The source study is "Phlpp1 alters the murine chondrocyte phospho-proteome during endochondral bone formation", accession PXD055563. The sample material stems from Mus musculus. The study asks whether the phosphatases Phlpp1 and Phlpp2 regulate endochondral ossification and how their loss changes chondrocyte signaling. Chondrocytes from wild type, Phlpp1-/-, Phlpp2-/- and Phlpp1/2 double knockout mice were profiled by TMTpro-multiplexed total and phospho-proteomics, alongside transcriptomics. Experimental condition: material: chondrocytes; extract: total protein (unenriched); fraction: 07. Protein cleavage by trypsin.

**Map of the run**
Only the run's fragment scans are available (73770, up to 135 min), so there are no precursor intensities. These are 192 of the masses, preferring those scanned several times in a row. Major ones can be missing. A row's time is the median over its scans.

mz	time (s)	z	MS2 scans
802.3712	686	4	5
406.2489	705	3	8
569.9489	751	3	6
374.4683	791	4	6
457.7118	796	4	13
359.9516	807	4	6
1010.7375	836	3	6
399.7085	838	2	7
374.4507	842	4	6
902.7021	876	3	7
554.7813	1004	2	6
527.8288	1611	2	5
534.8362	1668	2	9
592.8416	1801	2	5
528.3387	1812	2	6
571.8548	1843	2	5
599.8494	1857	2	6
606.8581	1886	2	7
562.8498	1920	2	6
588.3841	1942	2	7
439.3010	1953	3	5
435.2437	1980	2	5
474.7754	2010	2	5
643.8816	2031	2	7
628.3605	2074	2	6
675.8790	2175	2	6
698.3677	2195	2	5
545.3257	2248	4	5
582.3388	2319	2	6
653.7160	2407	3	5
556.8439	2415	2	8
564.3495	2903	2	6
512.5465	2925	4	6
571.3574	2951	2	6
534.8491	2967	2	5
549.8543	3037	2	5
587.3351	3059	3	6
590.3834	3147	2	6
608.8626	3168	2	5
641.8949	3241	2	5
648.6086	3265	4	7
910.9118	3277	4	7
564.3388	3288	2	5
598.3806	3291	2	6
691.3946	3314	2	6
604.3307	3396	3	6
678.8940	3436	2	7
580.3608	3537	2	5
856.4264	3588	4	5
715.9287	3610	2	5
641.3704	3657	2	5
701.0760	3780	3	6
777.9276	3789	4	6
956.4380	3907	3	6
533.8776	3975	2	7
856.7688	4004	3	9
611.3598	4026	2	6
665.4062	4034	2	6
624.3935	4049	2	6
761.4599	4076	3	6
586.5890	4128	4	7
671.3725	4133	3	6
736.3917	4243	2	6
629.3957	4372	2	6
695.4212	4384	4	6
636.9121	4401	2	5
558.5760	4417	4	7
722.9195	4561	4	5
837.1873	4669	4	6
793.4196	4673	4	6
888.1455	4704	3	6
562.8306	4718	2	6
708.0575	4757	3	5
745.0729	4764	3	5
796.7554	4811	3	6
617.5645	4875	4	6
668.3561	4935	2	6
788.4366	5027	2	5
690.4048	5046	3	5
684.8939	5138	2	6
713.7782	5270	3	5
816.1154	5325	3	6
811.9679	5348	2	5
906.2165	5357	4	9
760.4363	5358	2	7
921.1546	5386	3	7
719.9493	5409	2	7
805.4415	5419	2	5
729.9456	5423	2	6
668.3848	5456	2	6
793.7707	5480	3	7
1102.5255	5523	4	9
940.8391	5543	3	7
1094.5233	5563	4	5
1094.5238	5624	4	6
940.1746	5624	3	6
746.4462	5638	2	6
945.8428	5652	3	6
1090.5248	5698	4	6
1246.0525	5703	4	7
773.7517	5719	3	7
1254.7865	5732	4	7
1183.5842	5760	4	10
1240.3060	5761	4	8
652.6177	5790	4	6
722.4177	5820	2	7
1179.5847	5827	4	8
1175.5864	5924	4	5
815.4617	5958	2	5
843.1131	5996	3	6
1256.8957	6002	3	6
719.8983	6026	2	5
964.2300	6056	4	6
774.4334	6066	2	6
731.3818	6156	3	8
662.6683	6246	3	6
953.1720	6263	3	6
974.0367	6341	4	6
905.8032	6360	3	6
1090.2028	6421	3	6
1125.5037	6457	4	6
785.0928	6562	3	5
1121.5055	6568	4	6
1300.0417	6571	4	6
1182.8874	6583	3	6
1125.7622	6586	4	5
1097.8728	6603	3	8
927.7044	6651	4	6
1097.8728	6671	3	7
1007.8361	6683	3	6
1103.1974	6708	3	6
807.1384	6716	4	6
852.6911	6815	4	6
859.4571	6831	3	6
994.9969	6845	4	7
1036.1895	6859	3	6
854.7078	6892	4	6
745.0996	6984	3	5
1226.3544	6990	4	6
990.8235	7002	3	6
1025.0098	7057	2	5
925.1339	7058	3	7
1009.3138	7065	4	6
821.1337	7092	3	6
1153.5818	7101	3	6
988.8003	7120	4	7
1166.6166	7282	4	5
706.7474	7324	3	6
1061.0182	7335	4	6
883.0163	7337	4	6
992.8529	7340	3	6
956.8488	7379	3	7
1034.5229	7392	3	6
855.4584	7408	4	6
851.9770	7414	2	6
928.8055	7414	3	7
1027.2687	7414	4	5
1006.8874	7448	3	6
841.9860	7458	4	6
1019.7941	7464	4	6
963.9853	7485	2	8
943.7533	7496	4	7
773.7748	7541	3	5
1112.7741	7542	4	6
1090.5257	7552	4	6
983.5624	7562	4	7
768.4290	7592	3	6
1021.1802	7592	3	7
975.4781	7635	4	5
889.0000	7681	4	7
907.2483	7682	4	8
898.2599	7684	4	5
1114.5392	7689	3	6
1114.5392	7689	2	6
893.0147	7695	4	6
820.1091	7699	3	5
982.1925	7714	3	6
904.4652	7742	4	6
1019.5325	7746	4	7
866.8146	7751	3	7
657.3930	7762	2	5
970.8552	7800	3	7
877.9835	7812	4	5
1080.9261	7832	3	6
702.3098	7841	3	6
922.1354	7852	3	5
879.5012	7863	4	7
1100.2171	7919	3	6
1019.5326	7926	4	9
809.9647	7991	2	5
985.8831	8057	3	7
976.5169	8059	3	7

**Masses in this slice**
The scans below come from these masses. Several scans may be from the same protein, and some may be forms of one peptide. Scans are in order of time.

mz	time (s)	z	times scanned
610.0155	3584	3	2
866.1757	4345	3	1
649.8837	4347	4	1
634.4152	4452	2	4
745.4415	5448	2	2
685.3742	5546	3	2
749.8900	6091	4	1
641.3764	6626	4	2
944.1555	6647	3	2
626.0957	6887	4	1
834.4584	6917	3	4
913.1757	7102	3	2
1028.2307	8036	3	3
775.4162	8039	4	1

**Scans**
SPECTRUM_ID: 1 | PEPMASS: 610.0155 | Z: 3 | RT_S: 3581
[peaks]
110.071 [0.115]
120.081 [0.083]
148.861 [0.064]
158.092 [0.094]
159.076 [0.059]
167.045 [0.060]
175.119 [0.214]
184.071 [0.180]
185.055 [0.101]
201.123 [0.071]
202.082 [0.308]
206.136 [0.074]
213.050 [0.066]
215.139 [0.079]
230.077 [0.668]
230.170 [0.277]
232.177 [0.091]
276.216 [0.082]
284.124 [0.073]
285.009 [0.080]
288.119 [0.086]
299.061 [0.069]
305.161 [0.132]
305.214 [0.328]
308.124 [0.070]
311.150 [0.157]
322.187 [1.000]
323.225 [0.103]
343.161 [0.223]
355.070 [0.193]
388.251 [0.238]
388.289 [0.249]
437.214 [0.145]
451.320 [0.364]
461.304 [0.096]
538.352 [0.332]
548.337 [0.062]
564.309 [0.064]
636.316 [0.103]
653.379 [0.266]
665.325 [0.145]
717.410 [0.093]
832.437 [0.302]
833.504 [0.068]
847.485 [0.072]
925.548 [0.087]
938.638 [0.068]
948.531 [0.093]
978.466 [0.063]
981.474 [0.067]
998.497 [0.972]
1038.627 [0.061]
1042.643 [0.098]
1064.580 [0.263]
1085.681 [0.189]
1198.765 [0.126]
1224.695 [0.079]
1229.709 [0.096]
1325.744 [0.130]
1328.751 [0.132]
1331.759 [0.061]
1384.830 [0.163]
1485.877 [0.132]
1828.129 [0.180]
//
Peak assignments:
202.082	a2
213.050	b2-NH3
230.077	b2
288.119	int. TGE
305.214	tag ion
343.161	b3
451.320	y1
538.352	y2
653.379	y3
1085.681	y4
1198.765	y5
1384.830	y7
1485.877	y8
Possible sequences:
  NDITGELK(tmtpro)DSK(tmtpro) (confidence 0.99)

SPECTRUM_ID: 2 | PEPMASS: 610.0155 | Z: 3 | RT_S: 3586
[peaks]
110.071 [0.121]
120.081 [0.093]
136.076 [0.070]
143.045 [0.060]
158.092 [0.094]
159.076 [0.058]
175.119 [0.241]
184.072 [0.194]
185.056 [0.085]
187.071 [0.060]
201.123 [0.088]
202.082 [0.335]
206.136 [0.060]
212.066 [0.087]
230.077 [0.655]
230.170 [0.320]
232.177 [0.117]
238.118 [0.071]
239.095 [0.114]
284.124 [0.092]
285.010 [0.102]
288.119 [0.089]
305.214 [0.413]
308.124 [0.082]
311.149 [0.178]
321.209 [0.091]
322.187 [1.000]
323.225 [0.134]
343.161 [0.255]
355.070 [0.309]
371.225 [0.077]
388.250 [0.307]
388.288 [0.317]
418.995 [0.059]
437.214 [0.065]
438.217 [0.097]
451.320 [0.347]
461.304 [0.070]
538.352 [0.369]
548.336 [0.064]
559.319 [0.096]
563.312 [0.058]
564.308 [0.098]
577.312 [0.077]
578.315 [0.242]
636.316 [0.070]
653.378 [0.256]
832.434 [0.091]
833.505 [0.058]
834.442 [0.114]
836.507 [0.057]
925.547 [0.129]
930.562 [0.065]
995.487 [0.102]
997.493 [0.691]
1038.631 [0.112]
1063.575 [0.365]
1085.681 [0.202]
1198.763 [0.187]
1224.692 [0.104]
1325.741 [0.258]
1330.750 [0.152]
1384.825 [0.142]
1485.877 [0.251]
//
The same precursor as scan 1 and at about the same time. The peaks in common include that scan's b3, y1, y2, y3, y4, y5, y7 and y8.
Peak assignments:
202.082	a2
212.066	b2-H2O
230.077	b2
288.119	int. TGE
305.214	tag ion
343.161	b3
451.320	y1
538.352	y2
653.378	y3
1085.681	y4
1198.763	y5
1384.825	y7
1485.877	y8
Possible sequences:
  NDITGELK(tmtpro)DSK(tmtpro) (confidence 0.99)

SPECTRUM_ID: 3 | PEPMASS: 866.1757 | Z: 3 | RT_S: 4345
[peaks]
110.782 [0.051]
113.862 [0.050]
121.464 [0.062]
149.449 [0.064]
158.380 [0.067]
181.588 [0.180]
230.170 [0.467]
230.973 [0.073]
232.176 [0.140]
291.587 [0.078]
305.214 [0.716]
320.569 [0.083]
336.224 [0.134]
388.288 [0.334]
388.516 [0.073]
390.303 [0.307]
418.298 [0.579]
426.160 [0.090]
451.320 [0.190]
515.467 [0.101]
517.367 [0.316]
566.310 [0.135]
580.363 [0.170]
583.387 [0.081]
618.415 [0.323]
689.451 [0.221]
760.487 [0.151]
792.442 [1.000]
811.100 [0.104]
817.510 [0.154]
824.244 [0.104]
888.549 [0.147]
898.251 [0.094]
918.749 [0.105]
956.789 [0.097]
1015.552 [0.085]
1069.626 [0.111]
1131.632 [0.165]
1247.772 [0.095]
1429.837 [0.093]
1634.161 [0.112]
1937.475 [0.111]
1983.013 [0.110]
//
Peak assignments:
305.214	tag ion
390.303	a1
418.298	b1
451.320	y1
517.367	b2
580.363	y2
618.415	b3
689.451	b4
760.487	b5
792.442	y4
817.510	b6
888.549	b7
1131.632	b9
Possible sequences:
  (tmtpro)-IVTAAGAENIQK(tmtpro)PDEK(tmtpro) (confidence 0.99)

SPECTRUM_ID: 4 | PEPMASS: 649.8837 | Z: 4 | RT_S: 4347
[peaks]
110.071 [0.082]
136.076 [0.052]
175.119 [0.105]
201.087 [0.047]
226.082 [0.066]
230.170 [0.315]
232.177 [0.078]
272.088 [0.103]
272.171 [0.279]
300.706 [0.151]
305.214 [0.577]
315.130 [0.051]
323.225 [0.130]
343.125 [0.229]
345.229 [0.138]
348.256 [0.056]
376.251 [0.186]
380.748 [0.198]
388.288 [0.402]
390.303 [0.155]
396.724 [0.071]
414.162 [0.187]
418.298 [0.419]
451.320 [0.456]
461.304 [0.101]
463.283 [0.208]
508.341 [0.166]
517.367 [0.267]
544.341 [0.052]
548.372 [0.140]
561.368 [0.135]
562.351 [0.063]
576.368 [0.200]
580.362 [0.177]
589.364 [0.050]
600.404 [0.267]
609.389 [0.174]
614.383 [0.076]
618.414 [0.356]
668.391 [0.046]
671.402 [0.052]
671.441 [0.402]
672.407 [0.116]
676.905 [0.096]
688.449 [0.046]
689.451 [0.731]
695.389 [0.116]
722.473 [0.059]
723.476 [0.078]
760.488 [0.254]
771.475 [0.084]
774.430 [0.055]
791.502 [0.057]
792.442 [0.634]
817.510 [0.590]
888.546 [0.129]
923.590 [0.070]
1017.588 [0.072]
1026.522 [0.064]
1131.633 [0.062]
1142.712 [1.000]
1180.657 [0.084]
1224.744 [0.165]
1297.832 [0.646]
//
The same neutral mass as scan 3, at another charge and at about the same time. Recurring here: that scan's b4, b5, b6, b7, b9, y1, y2 and y4.
Peak assignments:
201.087	int. AE
305.214	tag ion
315.130	int. AEN
390.303	a1
396.724	y4^2
418.298	b1
451.320	y1
517.367	b2
561.368	int. QK(tmtpro)
562.351	y2-H2O
580.362	y2
600.404	b3-H2O
618.414	b3
668.391	y6-NH3^2
671.441	b4-H2O
676.905	y6^2
689.451	b4
695.389	y3
760.488	b5
774.430	y4-H2O
792.442	y4
817.510	b6
888.546	b7
1017.588	b8
1131.633	b9
1224.744	y5
Possible sequences:
  (tmtpro)-IVTAAGAENIQK(tmtpro)PDEK(tmtpro) (confidence 0.99)

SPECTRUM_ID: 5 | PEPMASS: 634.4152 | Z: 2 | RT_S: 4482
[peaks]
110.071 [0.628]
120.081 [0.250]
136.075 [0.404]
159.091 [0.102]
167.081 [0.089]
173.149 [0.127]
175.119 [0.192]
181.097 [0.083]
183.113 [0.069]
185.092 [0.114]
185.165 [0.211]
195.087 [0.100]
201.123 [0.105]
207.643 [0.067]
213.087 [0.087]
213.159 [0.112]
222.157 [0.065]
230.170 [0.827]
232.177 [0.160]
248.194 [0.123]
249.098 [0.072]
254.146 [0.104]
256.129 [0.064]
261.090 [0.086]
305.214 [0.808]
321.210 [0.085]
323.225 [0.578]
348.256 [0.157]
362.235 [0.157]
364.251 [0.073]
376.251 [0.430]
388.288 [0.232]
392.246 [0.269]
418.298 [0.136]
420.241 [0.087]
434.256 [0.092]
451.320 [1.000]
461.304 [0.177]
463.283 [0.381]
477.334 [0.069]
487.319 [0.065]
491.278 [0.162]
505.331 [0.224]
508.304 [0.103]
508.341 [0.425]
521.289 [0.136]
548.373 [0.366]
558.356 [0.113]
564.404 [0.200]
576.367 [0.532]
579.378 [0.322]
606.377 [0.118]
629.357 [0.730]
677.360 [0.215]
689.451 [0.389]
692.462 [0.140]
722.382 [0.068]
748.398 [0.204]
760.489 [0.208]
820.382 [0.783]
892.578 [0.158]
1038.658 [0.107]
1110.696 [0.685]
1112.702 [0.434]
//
Peak assignments:
305.214	tag ion
348.256	a1
376.251	b1
451.320	y1
463.283	b2
508.341	y2
548.373	a3
558.356	b3-H2O
576.367	b3
579.378	y3
689.451	b4
692.462	y4
760.489	b5
892.578	y6
Possible sequences:
  (tmtpro)-ASLLAGK(tmtpro) (confidence 0.99)

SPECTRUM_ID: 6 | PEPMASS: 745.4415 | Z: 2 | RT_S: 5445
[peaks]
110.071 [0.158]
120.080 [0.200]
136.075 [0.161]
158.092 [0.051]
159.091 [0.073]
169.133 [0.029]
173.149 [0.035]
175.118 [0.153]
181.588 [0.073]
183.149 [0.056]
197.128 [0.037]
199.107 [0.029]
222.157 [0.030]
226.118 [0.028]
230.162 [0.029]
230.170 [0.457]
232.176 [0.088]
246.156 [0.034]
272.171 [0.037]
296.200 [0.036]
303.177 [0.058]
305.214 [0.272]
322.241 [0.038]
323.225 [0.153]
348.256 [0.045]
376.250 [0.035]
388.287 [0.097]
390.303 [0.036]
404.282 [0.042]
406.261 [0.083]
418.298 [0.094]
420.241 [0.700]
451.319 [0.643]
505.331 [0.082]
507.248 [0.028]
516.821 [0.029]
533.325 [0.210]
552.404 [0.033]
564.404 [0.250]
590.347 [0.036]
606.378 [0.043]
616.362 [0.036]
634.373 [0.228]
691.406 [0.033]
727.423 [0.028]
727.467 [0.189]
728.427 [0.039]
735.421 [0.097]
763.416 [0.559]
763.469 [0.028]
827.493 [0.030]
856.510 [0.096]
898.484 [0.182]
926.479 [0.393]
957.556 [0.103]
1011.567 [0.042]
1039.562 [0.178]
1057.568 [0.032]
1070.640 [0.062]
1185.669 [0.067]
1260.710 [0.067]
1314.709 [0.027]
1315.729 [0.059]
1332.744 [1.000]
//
Peak assignments:
136.075	Y immonium
305.214	tag ion
420.241	b1
451.319	y1
505.331	a2
507.248	int. LTEY
533.325	b2
564.404	y2
606.378	a3
616.362	b3-H2O
634.373	b3
727.467	y3
735.421	a4
763.416	b4
856.510	y4
898.484	a5
926.479	b5
957.556	y5
1011.567	a6
1039.562	b6
1070.640	y6
Possible sequences:
  (tmtpro)-DLTEYLK(tmtpro) (confidence 0.99)

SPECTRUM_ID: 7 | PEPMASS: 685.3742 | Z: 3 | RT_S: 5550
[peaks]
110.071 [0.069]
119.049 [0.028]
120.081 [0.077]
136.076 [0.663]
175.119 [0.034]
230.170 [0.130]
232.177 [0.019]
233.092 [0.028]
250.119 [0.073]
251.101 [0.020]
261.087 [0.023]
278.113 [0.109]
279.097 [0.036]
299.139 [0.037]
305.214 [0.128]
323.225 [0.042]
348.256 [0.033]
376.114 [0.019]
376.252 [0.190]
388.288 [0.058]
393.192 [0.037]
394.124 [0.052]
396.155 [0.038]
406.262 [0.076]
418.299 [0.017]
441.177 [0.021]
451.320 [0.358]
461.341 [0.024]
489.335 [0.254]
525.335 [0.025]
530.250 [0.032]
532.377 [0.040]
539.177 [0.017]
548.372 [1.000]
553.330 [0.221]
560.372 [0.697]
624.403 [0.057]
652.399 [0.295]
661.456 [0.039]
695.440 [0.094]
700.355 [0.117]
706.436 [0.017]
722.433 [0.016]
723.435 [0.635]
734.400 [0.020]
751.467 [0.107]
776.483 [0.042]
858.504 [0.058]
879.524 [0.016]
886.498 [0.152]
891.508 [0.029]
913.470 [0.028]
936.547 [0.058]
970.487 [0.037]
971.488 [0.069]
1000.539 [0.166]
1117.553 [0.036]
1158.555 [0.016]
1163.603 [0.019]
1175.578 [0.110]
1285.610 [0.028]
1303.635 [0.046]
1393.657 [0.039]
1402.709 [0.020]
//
Peak assignments:
136.076	Y immonium
250.119	int. YN-CO
251.101	int. YD-CO
278.113	int. YN
279.097	int. YD
305.214	tag ion
348.256	a1
376.252	b1
394.124	int. YDD
441.177	int. YYN
451.320	y1
461.341	a2
489.335	b2
532.377	a3
548.372	y2
560.372	b3
661.456	y3
695.440	a4
723.435	b4
776.483	y4
858.504	a5
886.498	b5
891.508	y5
1000.539	b6
1163.603	b7
1393.657	b9
Possible sequences:
  (tmtpro)-ALAYYNYDDLPK(tmtpro) (confidence 0.99)

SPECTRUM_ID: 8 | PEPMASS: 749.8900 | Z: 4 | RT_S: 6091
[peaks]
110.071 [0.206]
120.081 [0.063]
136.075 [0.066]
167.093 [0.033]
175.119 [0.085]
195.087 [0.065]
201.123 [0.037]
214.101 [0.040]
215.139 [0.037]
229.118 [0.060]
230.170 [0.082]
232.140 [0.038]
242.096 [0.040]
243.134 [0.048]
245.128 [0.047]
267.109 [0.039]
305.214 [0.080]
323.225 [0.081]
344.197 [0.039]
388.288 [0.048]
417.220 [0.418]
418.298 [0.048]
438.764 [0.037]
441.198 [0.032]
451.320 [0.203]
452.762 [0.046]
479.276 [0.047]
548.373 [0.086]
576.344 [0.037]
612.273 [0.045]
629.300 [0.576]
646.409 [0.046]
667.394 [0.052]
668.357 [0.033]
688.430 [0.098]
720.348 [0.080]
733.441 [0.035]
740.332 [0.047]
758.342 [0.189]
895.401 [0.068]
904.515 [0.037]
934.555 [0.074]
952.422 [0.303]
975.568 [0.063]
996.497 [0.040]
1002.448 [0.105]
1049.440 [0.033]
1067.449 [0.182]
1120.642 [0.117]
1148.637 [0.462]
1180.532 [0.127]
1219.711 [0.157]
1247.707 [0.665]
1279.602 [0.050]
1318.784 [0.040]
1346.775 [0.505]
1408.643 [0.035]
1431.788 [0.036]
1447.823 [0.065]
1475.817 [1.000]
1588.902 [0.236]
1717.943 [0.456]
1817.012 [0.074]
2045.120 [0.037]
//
Peak assignments:
110.071	H immonium
120.081	F immonium
167.093	int. GH-CO
175.119	y1
195.087	int. GH
201.123	int. VE-CO
215.139	int. EL-CO
229.118	int. VE
243.134	int. EL
245.128	int. PF
267.109	int. HE
305.214	tag ion
344.197	int. PFV
417.220	y4
452.762	b5^2
576.344	b2
612.273	y6-NH3
629.300	y6
740.332	y7-H2O
758.342	y7
895.401	y8
904.515	b5
952.422	y9
1049.440	y10-H2O
1067.449	y10
1120.642	a7
1148.637	b7
1180.532	y11
1219.711	a8
1247.707	b8
1279.602	y12
1318.784	a9
1346.775	b9
1408.643	y13
1447.823	a10
1475.817	b10
1588.902	b11
1717.943	b12
1817.012	b13
2045.120	b15
Possible sequences:
  (tmtpro)-RDVQTPFVVELEVLDGHEPDGGQR (confidence 0.99)

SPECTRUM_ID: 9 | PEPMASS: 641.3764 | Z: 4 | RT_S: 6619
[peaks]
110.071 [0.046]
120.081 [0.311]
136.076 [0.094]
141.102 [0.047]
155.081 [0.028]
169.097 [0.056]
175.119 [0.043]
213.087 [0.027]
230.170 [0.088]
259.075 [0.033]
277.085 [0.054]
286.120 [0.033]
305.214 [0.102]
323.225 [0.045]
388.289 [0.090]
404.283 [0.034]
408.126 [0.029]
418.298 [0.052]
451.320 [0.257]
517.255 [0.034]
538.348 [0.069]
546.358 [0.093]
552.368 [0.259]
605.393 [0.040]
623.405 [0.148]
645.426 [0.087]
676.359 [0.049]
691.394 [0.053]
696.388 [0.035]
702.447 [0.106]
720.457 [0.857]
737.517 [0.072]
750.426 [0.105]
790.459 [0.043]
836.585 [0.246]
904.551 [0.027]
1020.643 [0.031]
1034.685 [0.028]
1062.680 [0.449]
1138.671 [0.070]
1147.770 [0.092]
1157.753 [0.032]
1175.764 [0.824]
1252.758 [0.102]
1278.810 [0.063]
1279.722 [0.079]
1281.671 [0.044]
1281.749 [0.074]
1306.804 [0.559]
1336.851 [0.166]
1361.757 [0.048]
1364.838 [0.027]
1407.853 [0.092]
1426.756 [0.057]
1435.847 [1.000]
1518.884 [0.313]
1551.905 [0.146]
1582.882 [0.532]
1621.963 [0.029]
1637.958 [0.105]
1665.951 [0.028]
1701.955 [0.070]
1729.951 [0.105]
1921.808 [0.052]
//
Peak assignments:
120.081	F immonium
141.102	int. PA-CO
169.097	int. PA
259.075	int. EM(ox)-H2O
277.085	int. EM(ox)
305.214	tag ion
408.126	int. MEM(ox)
451.320	y1
552.368	y2
605.393	y3-H2O
623.405	y3
702.447	y4-H2O
720.457	y4
737.517	b1
836.585	b2
1034.685	a4
1062.680	b4
1147.770	a5
1157.753	b5-H2O
1175.764	b5
1278.810	a6
1281.749	precursor^2
1306.804	b6
1407.853	a7
1435.847	b7
1518.884	b8-CH4SO
1582.882	b8
1665.951	b9-CH4SO
1701.955	a9
1729.951	b9
Possible sequences:
  (tmtpro)-K(tmtpro)VPELMEM(ox)FLPATK(tmtpro) (confidence 0.98)

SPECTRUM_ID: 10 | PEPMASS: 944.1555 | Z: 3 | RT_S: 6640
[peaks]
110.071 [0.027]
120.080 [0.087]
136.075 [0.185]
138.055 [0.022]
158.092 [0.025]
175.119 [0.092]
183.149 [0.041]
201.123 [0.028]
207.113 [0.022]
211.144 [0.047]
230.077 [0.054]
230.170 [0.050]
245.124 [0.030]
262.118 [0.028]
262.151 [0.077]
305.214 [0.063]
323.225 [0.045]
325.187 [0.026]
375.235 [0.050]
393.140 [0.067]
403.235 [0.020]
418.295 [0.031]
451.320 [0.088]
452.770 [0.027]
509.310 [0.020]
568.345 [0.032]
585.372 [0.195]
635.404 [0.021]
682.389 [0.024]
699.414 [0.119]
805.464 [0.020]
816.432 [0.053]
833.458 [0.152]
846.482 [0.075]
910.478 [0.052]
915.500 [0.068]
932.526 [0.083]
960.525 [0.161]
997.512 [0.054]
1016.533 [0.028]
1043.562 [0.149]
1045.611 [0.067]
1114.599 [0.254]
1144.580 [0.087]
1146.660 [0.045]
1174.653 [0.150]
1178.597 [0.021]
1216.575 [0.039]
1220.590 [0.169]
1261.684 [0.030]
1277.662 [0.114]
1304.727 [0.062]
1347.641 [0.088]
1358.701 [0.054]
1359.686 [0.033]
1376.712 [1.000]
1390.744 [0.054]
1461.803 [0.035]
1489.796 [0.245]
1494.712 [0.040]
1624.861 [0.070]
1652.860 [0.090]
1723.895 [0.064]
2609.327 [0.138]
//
Peak assignments:
120.080	F immonium
136.075	Y immonium
158.092	y1-NH3
175.119	y1
183.149	int. PI-CO
201.123	int. IS
211.144	int. PI
245.124	y2-NH3
262.118	int. NF
262.151	y2
305.214	tag ion
325.187	int. NPI
375.235	y3
568.345	y5-NH3
585.372	y5
682.389	y6-NH3
699.414	y6
805.464	a4
816.432	b4-NH3
833.458	b4
846.482	y7
915.500	b5-NH3
932.526	b5
960.525	y8
1043.562	y9-CH4SO
1045.611	b6
1114.599	y10-CH4SO
1146.660	a7
1174.653	b7
1178.597	y10
1261.684	b8
1277.662	y11-CH4SO
1358.701	b9-H2O
1359.686	b9-NH3
1376.712	b9
1390.744	y12-CH4SO
1461.803	a10
1489.796	b10
1624.861	a11
1652.860	b11
1723.895	b12
Possible sequences:
  (tmtpro)-RGWEVLESDLYAM(ox)NFNPIISR (confidence 0.99)

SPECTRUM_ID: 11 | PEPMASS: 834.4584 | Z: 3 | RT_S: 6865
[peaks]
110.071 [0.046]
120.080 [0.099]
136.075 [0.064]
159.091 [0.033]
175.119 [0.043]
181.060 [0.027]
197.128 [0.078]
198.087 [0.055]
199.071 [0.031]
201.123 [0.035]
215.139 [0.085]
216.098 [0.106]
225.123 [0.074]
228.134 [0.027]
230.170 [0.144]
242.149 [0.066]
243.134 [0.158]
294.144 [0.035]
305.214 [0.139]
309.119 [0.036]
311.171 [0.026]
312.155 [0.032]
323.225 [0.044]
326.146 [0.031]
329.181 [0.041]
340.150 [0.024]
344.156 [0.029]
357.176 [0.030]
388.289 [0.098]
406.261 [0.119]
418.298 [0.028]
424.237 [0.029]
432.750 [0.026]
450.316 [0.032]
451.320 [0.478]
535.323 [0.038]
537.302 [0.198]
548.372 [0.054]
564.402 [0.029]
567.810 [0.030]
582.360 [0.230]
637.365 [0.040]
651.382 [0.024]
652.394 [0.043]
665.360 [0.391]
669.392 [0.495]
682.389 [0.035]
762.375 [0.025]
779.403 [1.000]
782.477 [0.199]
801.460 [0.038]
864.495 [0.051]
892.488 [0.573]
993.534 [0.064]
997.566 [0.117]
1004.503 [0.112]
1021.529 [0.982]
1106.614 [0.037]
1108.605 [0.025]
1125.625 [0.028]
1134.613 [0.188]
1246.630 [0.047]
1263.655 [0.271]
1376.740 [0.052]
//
Peak assignments:
198.087	int. QS-H2O
201.123	int. LS
215.139	int. LE-CO
216.098	int. QS
225.123	int. LE-H2O
228.134	int. NL
242.149	int. LQ
243.134	int. LE
305.214	tag ion
311.171	int. LQS-H2O
326.146	int. QSQ-H2O
329.181	int. LQS
344.156	int. QSQ
357.176	int. NLE
406.261	b1
451.320	y1
537.302	b2
582.360	y2
637.365	a3
651.382	y3-H2O
665.360	b3
669.392	y3
762.375	b4-NH3
779.403	b4
782.477	y4
864.495	a5
892.488	b5
993.534	a6
997.566	y6
1004.503	b6-NH3
1021.529	b6
1106.614	a7
1108.605	y7-NH3
1125.625	y7
1134.613	b7
1246.630	b8-NH3
1263.655	b8
1376.740	b9
Possible sequences:
  (tmtpro)-TMQNLEIELQSQLSMK(tmtpro) (confidence 0.99)

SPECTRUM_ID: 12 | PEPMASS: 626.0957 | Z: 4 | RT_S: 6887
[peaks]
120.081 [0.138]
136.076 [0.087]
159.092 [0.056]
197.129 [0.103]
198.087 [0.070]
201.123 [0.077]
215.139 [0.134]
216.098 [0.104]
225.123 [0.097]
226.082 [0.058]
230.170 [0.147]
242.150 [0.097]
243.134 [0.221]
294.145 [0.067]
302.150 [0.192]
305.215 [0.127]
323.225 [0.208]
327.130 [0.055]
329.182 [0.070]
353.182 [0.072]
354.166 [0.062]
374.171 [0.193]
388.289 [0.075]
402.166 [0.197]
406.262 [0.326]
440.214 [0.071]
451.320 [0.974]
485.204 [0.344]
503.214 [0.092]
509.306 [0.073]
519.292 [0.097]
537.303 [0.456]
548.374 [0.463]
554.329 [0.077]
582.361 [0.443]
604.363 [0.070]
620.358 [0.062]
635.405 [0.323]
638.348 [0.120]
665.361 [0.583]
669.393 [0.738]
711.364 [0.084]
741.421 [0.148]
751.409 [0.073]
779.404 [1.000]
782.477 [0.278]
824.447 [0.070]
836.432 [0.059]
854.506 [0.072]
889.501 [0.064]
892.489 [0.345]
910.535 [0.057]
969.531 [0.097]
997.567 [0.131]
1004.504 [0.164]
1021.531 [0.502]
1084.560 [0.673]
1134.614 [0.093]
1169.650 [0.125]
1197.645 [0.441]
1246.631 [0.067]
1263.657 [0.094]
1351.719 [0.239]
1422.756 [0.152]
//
The same neutral mass as scan 11, at another charge and at about the same time. Recurring here: that scan's b6, b7, b8, y1, y2, y3, y4 and y6.
Peak assignments:
198.087	int. QS-H2O
201.123	int. LS
215.139	int. LE-CO
216.098	int. QS
225.123	int. LE-H2O
242.150	int. LQ
243.134	int. LE
305.215	tag ion
329.182	int. LQS
406.262	b1
451.320	y1
509.306	a2
519.292	b2-H2O
537.303	b2
582.361	y2
665.361	b3
669.393	y3
751.409	a4
779.404	b4
782.477	y4
892.489	b5
910.535	y5
997.567	y6
1004.504	b6-NH3
1021.531	b6
1134.614	b7
1246.631	b8-NH3
1263.657	b8
Possible sequences:
  (tmtpro)-TMQNLEIELQSQLSMK(tmtpro) (confidence 0.99)

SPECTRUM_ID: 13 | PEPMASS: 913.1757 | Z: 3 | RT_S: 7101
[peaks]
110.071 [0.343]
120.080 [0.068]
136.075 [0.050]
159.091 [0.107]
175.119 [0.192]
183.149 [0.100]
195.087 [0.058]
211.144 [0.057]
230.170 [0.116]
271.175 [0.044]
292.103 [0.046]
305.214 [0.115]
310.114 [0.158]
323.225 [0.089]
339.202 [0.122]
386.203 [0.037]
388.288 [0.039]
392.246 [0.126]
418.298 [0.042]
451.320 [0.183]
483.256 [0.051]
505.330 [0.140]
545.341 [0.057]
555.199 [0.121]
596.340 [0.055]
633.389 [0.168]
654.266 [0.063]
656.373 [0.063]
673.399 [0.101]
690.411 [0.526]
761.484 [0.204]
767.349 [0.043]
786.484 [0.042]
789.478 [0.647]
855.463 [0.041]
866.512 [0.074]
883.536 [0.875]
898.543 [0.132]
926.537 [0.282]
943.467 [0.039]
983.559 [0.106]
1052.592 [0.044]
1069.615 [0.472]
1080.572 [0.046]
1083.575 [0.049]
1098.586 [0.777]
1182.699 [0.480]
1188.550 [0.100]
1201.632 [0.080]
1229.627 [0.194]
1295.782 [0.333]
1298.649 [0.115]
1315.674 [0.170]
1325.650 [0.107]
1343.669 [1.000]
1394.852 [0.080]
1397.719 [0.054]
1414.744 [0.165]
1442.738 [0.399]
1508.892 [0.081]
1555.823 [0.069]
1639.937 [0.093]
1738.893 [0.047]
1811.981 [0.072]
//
Peak assignments:
110.071	H immonium
159.091	W immonium
175.119	y1
183.149	int. PI-CO
195.087	int. HG
211.144	int. PI
271.175	y2-NH3
305.214	tag ion
310.114	int. HGD
339.202	int. PIQ
386.203	int. IQSG
392.246	b1
483.256	int. PIQSG
505.330	b2
545.341	y5
596.340	int. PIQSGI
633.389	b3
656.373	y6-NH3
673.399	y6
690.411	b4
761.484	a5
786.484	y7
789.478	b5
866.512	y8-NH3
883.536	y8
898.543	a6
926.537	b6
983.559	b7
1052.592	y9-NH3
1069.615	y9
1080.572	b8-H2O
1098.586	b8
1182.699	y10
1201.632	a9
1229.627	b9
1295.782	y11
1315.674	a10
1325.650	b10-H2O
1343.669	b10
1394.852	y12
1414.744	a11
1442.738	b11
1508.892	y13
1555.823	b12
1639.937	y14
1811.981	y16
Possible sequences:
  (tmtpro)-SLQGVHGDMNVILWPIQSGILR (confidence 0.99)

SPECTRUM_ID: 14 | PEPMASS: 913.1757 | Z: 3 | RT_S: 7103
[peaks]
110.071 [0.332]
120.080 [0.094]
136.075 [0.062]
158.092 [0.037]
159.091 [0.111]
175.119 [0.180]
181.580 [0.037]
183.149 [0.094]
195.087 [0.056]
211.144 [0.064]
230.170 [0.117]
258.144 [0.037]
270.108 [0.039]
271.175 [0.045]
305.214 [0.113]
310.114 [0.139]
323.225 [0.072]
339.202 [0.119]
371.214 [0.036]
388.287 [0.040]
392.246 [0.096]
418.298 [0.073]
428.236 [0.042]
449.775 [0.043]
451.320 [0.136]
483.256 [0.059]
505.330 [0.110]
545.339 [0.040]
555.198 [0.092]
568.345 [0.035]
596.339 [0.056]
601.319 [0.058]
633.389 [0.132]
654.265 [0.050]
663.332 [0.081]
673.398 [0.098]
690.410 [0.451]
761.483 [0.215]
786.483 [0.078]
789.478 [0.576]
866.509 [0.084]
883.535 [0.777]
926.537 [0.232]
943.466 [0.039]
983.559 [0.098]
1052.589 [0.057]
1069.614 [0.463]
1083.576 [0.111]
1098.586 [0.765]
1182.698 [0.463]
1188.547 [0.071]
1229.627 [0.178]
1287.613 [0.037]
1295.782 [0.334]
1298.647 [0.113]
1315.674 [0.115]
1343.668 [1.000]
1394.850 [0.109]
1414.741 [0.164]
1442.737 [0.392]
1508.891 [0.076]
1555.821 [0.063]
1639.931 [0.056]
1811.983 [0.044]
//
The same precursor as scan 13 and at about the same time. Shared peaks include that scan's y8, y9, y10, y11, y12, y13, y14 and y16.
Peak assignments:
110.071	H immonium
158.092	y1-NH3
159.091	W immonium
175.119	y1
183.149	int. PI-CO
195.087	int. HG
211.144	int. PI
258.144	int. SGI
271.175	y2-NH3
305.214	tag ion
310.114	int. HGD
339.202	int. PIQ
392.246	b1
483.256	int. PIQSG
505.330	b2
545.339	y5
596.339	int. PIQSGI
633.389	b3
663.332	b10-H2O^2
673.398	y6
690.410	b4
761.483	a5
786.483	y7
789.478	b5
866.509	y8-NH3
883.535	y8
926.537	b6
983.559	b7
1052.589	y9-NH3
1069.614	y9
1098.586	b8
1182.698	y10
1229.627	b9
1295.782	y11
1315.674	a10
1343.668	b10
1394.850	y12
1414.741	a11
1442.737	b11
1508.891	y13
1555.821	b12
1639.931	y14
1811.983	y16
Possible sequences:
  (tmtpro)-SLQGVHGDMNVILWPIQSGILR (confidence 0.99)

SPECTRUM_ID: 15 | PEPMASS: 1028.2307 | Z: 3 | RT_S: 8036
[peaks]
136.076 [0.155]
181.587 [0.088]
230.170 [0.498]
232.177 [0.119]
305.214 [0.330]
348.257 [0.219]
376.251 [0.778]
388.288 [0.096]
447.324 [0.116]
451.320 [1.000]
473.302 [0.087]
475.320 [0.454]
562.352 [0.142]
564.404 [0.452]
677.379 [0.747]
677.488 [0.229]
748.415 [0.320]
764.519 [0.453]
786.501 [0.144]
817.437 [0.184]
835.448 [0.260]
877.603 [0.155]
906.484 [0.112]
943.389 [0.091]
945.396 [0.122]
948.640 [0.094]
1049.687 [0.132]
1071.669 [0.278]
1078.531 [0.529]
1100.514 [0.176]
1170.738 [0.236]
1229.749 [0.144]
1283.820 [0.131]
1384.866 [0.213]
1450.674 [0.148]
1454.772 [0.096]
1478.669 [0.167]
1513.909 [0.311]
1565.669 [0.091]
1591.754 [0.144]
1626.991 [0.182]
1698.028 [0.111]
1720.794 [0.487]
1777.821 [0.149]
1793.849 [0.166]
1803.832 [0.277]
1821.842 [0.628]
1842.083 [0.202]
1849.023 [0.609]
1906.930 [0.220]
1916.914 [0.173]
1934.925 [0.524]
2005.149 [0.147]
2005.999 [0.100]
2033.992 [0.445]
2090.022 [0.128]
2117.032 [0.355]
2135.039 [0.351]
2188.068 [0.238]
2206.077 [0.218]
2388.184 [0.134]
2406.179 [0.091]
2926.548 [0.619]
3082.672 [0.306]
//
Peak assignments:
136.076	Y immonium
305.214	tag ion
348.257	a1
376.251	b1
447.324	a2
451.320	y1
475.320	b2
562.352	b3
564.404	y2
677.379	b4
677.488	y3
748.415	b5
764.519	y4
817.437	b6-H2O
835.448	b6
877.603	y5
906.484	b7
948.640	y6
1049.687	y7
1078.531	b9
1513.909	y11
1626.991	y12
1698.028	y13
1720.794	b15
1793.849	a16
1803.832	b16-H2O
1821.842	b16
1842.083	y15
1906.930	a17
1916.914	b17-H2O
1934.925	b17
2005.149	y16
2005.999	a18
2033.992	b18
2117.032	b19-H2O
2135.039	b19
2188.068	b20-H2O
2206.077	b20
2388.184	b22-H2O
2406.179	b22
3082.672	precursor
Possible sequences:
  (tmtpro)-AVSDASAGDYGSAIETLVTAISLIK(tmtpro) with a sodium ion in place of a proton (+21.982 Da) (unlocalised) (confidence 0.90)

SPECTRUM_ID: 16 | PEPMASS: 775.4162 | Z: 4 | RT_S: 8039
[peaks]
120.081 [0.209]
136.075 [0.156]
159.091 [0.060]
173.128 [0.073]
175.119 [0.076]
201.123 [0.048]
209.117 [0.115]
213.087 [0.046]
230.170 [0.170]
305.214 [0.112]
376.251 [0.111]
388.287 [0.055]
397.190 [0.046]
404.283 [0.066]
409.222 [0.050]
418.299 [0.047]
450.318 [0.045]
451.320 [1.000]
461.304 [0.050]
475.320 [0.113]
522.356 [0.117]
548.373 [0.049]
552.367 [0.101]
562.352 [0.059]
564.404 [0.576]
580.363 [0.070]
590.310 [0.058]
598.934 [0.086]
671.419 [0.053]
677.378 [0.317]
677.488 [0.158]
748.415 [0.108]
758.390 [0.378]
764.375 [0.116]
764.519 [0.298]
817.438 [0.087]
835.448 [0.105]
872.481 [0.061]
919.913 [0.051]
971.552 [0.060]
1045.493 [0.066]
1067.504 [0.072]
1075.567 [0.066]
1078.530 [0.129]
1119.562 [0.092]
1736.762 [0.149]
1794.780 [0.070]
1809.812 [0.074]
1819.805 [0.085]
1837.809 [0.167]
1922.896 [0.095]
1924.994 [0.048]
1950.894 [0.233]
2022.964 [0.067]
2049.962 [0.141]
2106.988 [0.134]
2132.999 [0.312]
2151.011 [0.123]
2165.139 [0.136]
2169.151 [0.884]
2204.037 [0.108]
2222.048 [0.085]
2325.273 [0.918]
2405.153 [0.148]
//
Relative to scan 15, this peptide measures about 15.97 Da heavier. The peaks in common include scan 15's b4, b5, b6, b9, y1, y2, y3 and y4. Shifted by that mass: scan 15's b15 to 1736.762, b16 to 1837.809, b17 to 1950.894, b18 to 2049.962, b19 to 2151.011.
Peak assignments:
136.075	Y immonium
173.128	int. VT-CO
201.123	int. VT
305.214	tag ion
376.251	b1
451.320	y1
475.320	b2
562.352	b3
564.404	y2
677.378	b4
677.488	y3
748.415	b5
764.519	y4
817.438	b6-H2O
835.448	b6
1078.530	b9
1736.762	b15
1809.812	a16
1819.805	b16-H2O
1837.809	b16
1922.896	a17
1950.894	b17
2049.962	b18
2132.999	b19-H2O
2151.011	b19
2204.037	b20-H2O
2222.048	b20
Possible sequences:
  (tmtpro)-AVSDASAGDYGSAIETLVTAISLIK(tmtpro) with a calcium ion in place of two protons (+37.947 Da); the site is not settled (confidence 0.90)

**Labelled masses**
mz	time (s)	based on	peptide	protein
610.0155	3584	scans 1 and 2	NDITGELK(tmtpro)DSK(tmtpro)	Nqo1
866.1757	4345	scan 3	(tmtpro)-IVTAAGAENIQK(tmtpro)PDEK(tmtpro)	Pds5a
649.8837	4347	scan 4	(tmtpro)-IVTAAGAENIQK(tmtpro)PDEK(tmtpro)	Pds5a
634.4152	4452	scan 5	(tmtpro)-ASLLAGK(tmtpro)	Acot1 (or a close relative)
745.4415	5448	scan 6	(tmtpro)-DLTEYLK(tmtpro)	Pds5a (or a close relative)
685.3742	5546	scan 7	(tmtpro)-ALAYYNYDDLPK(tmtpro)	Acot1 (or a close relative)
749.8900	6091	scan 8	(tmtpro)-RDVQTPFVVELEVLDGHEPDGGQR	Acot1 (or a close relative)
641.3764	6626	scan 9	(tmtpro)-K(tmtpro)VPELMEM(ox)FLPATK(tmtpro)	Ap1g1
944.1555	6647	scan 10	(tmtpro)-RGWEVLESDLYAM(ox)NFNPIISR	Nqo1
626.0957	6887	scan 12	(tmtpro)-TMQNLEIELQSQLSMK(tmtpro)	KRT14 of Homo sapiens (or a close relative), a contaminant
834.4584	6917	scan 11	(tmtpro)-TMQNLEIELQSQLSMK(tmtpro)	KRT14 of Homo sapiens (or a close relative), a contaminant
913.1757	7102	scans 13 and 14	(tmtpro)-SLQGVHGDMNVILWPIQSGILR	Nqo1
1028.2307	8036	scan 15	(tmtpro)-AVSDASAGDYGSAIETLVTAISLIK(tmtpro) with a sodium ion in place of a proton (+21.982 Da); the site is not settled	Cpsf6
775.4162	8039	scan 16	(tmtpro)-AVSDASAGDYGSAIETLVTAISLIK(tmtpro) plus a calcium ion in place of two protons (+37.947 Da), site not determined	Cpsf6

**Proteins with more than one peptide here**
- Scans 1, 2, 10, 13 and 14: 3 peptides of NAD(P)H dehydrogenase [quinone] 1 (Nqo1, Q64669). These scans cover residues 33-64 and 157-178 of its 274 residues.
- Scans 3, 4 and 6: 2 peptides of Sister chromatid cohesion protein PDS5 homolog A (Pds5a, Q6A026). These scans cover residues 359-365 and 1239-1254 of its 1332 residues. 1 of the peptides could also come from a close relative.
- Scans 5, 7 and 8: 3 peptides of Acyl-coenzyme A thioesterase 1 (Acot1, O55137). These scans cover residues 96-119, 175-181 and 187-198 of its 419 residues. Each could also come from a close relative.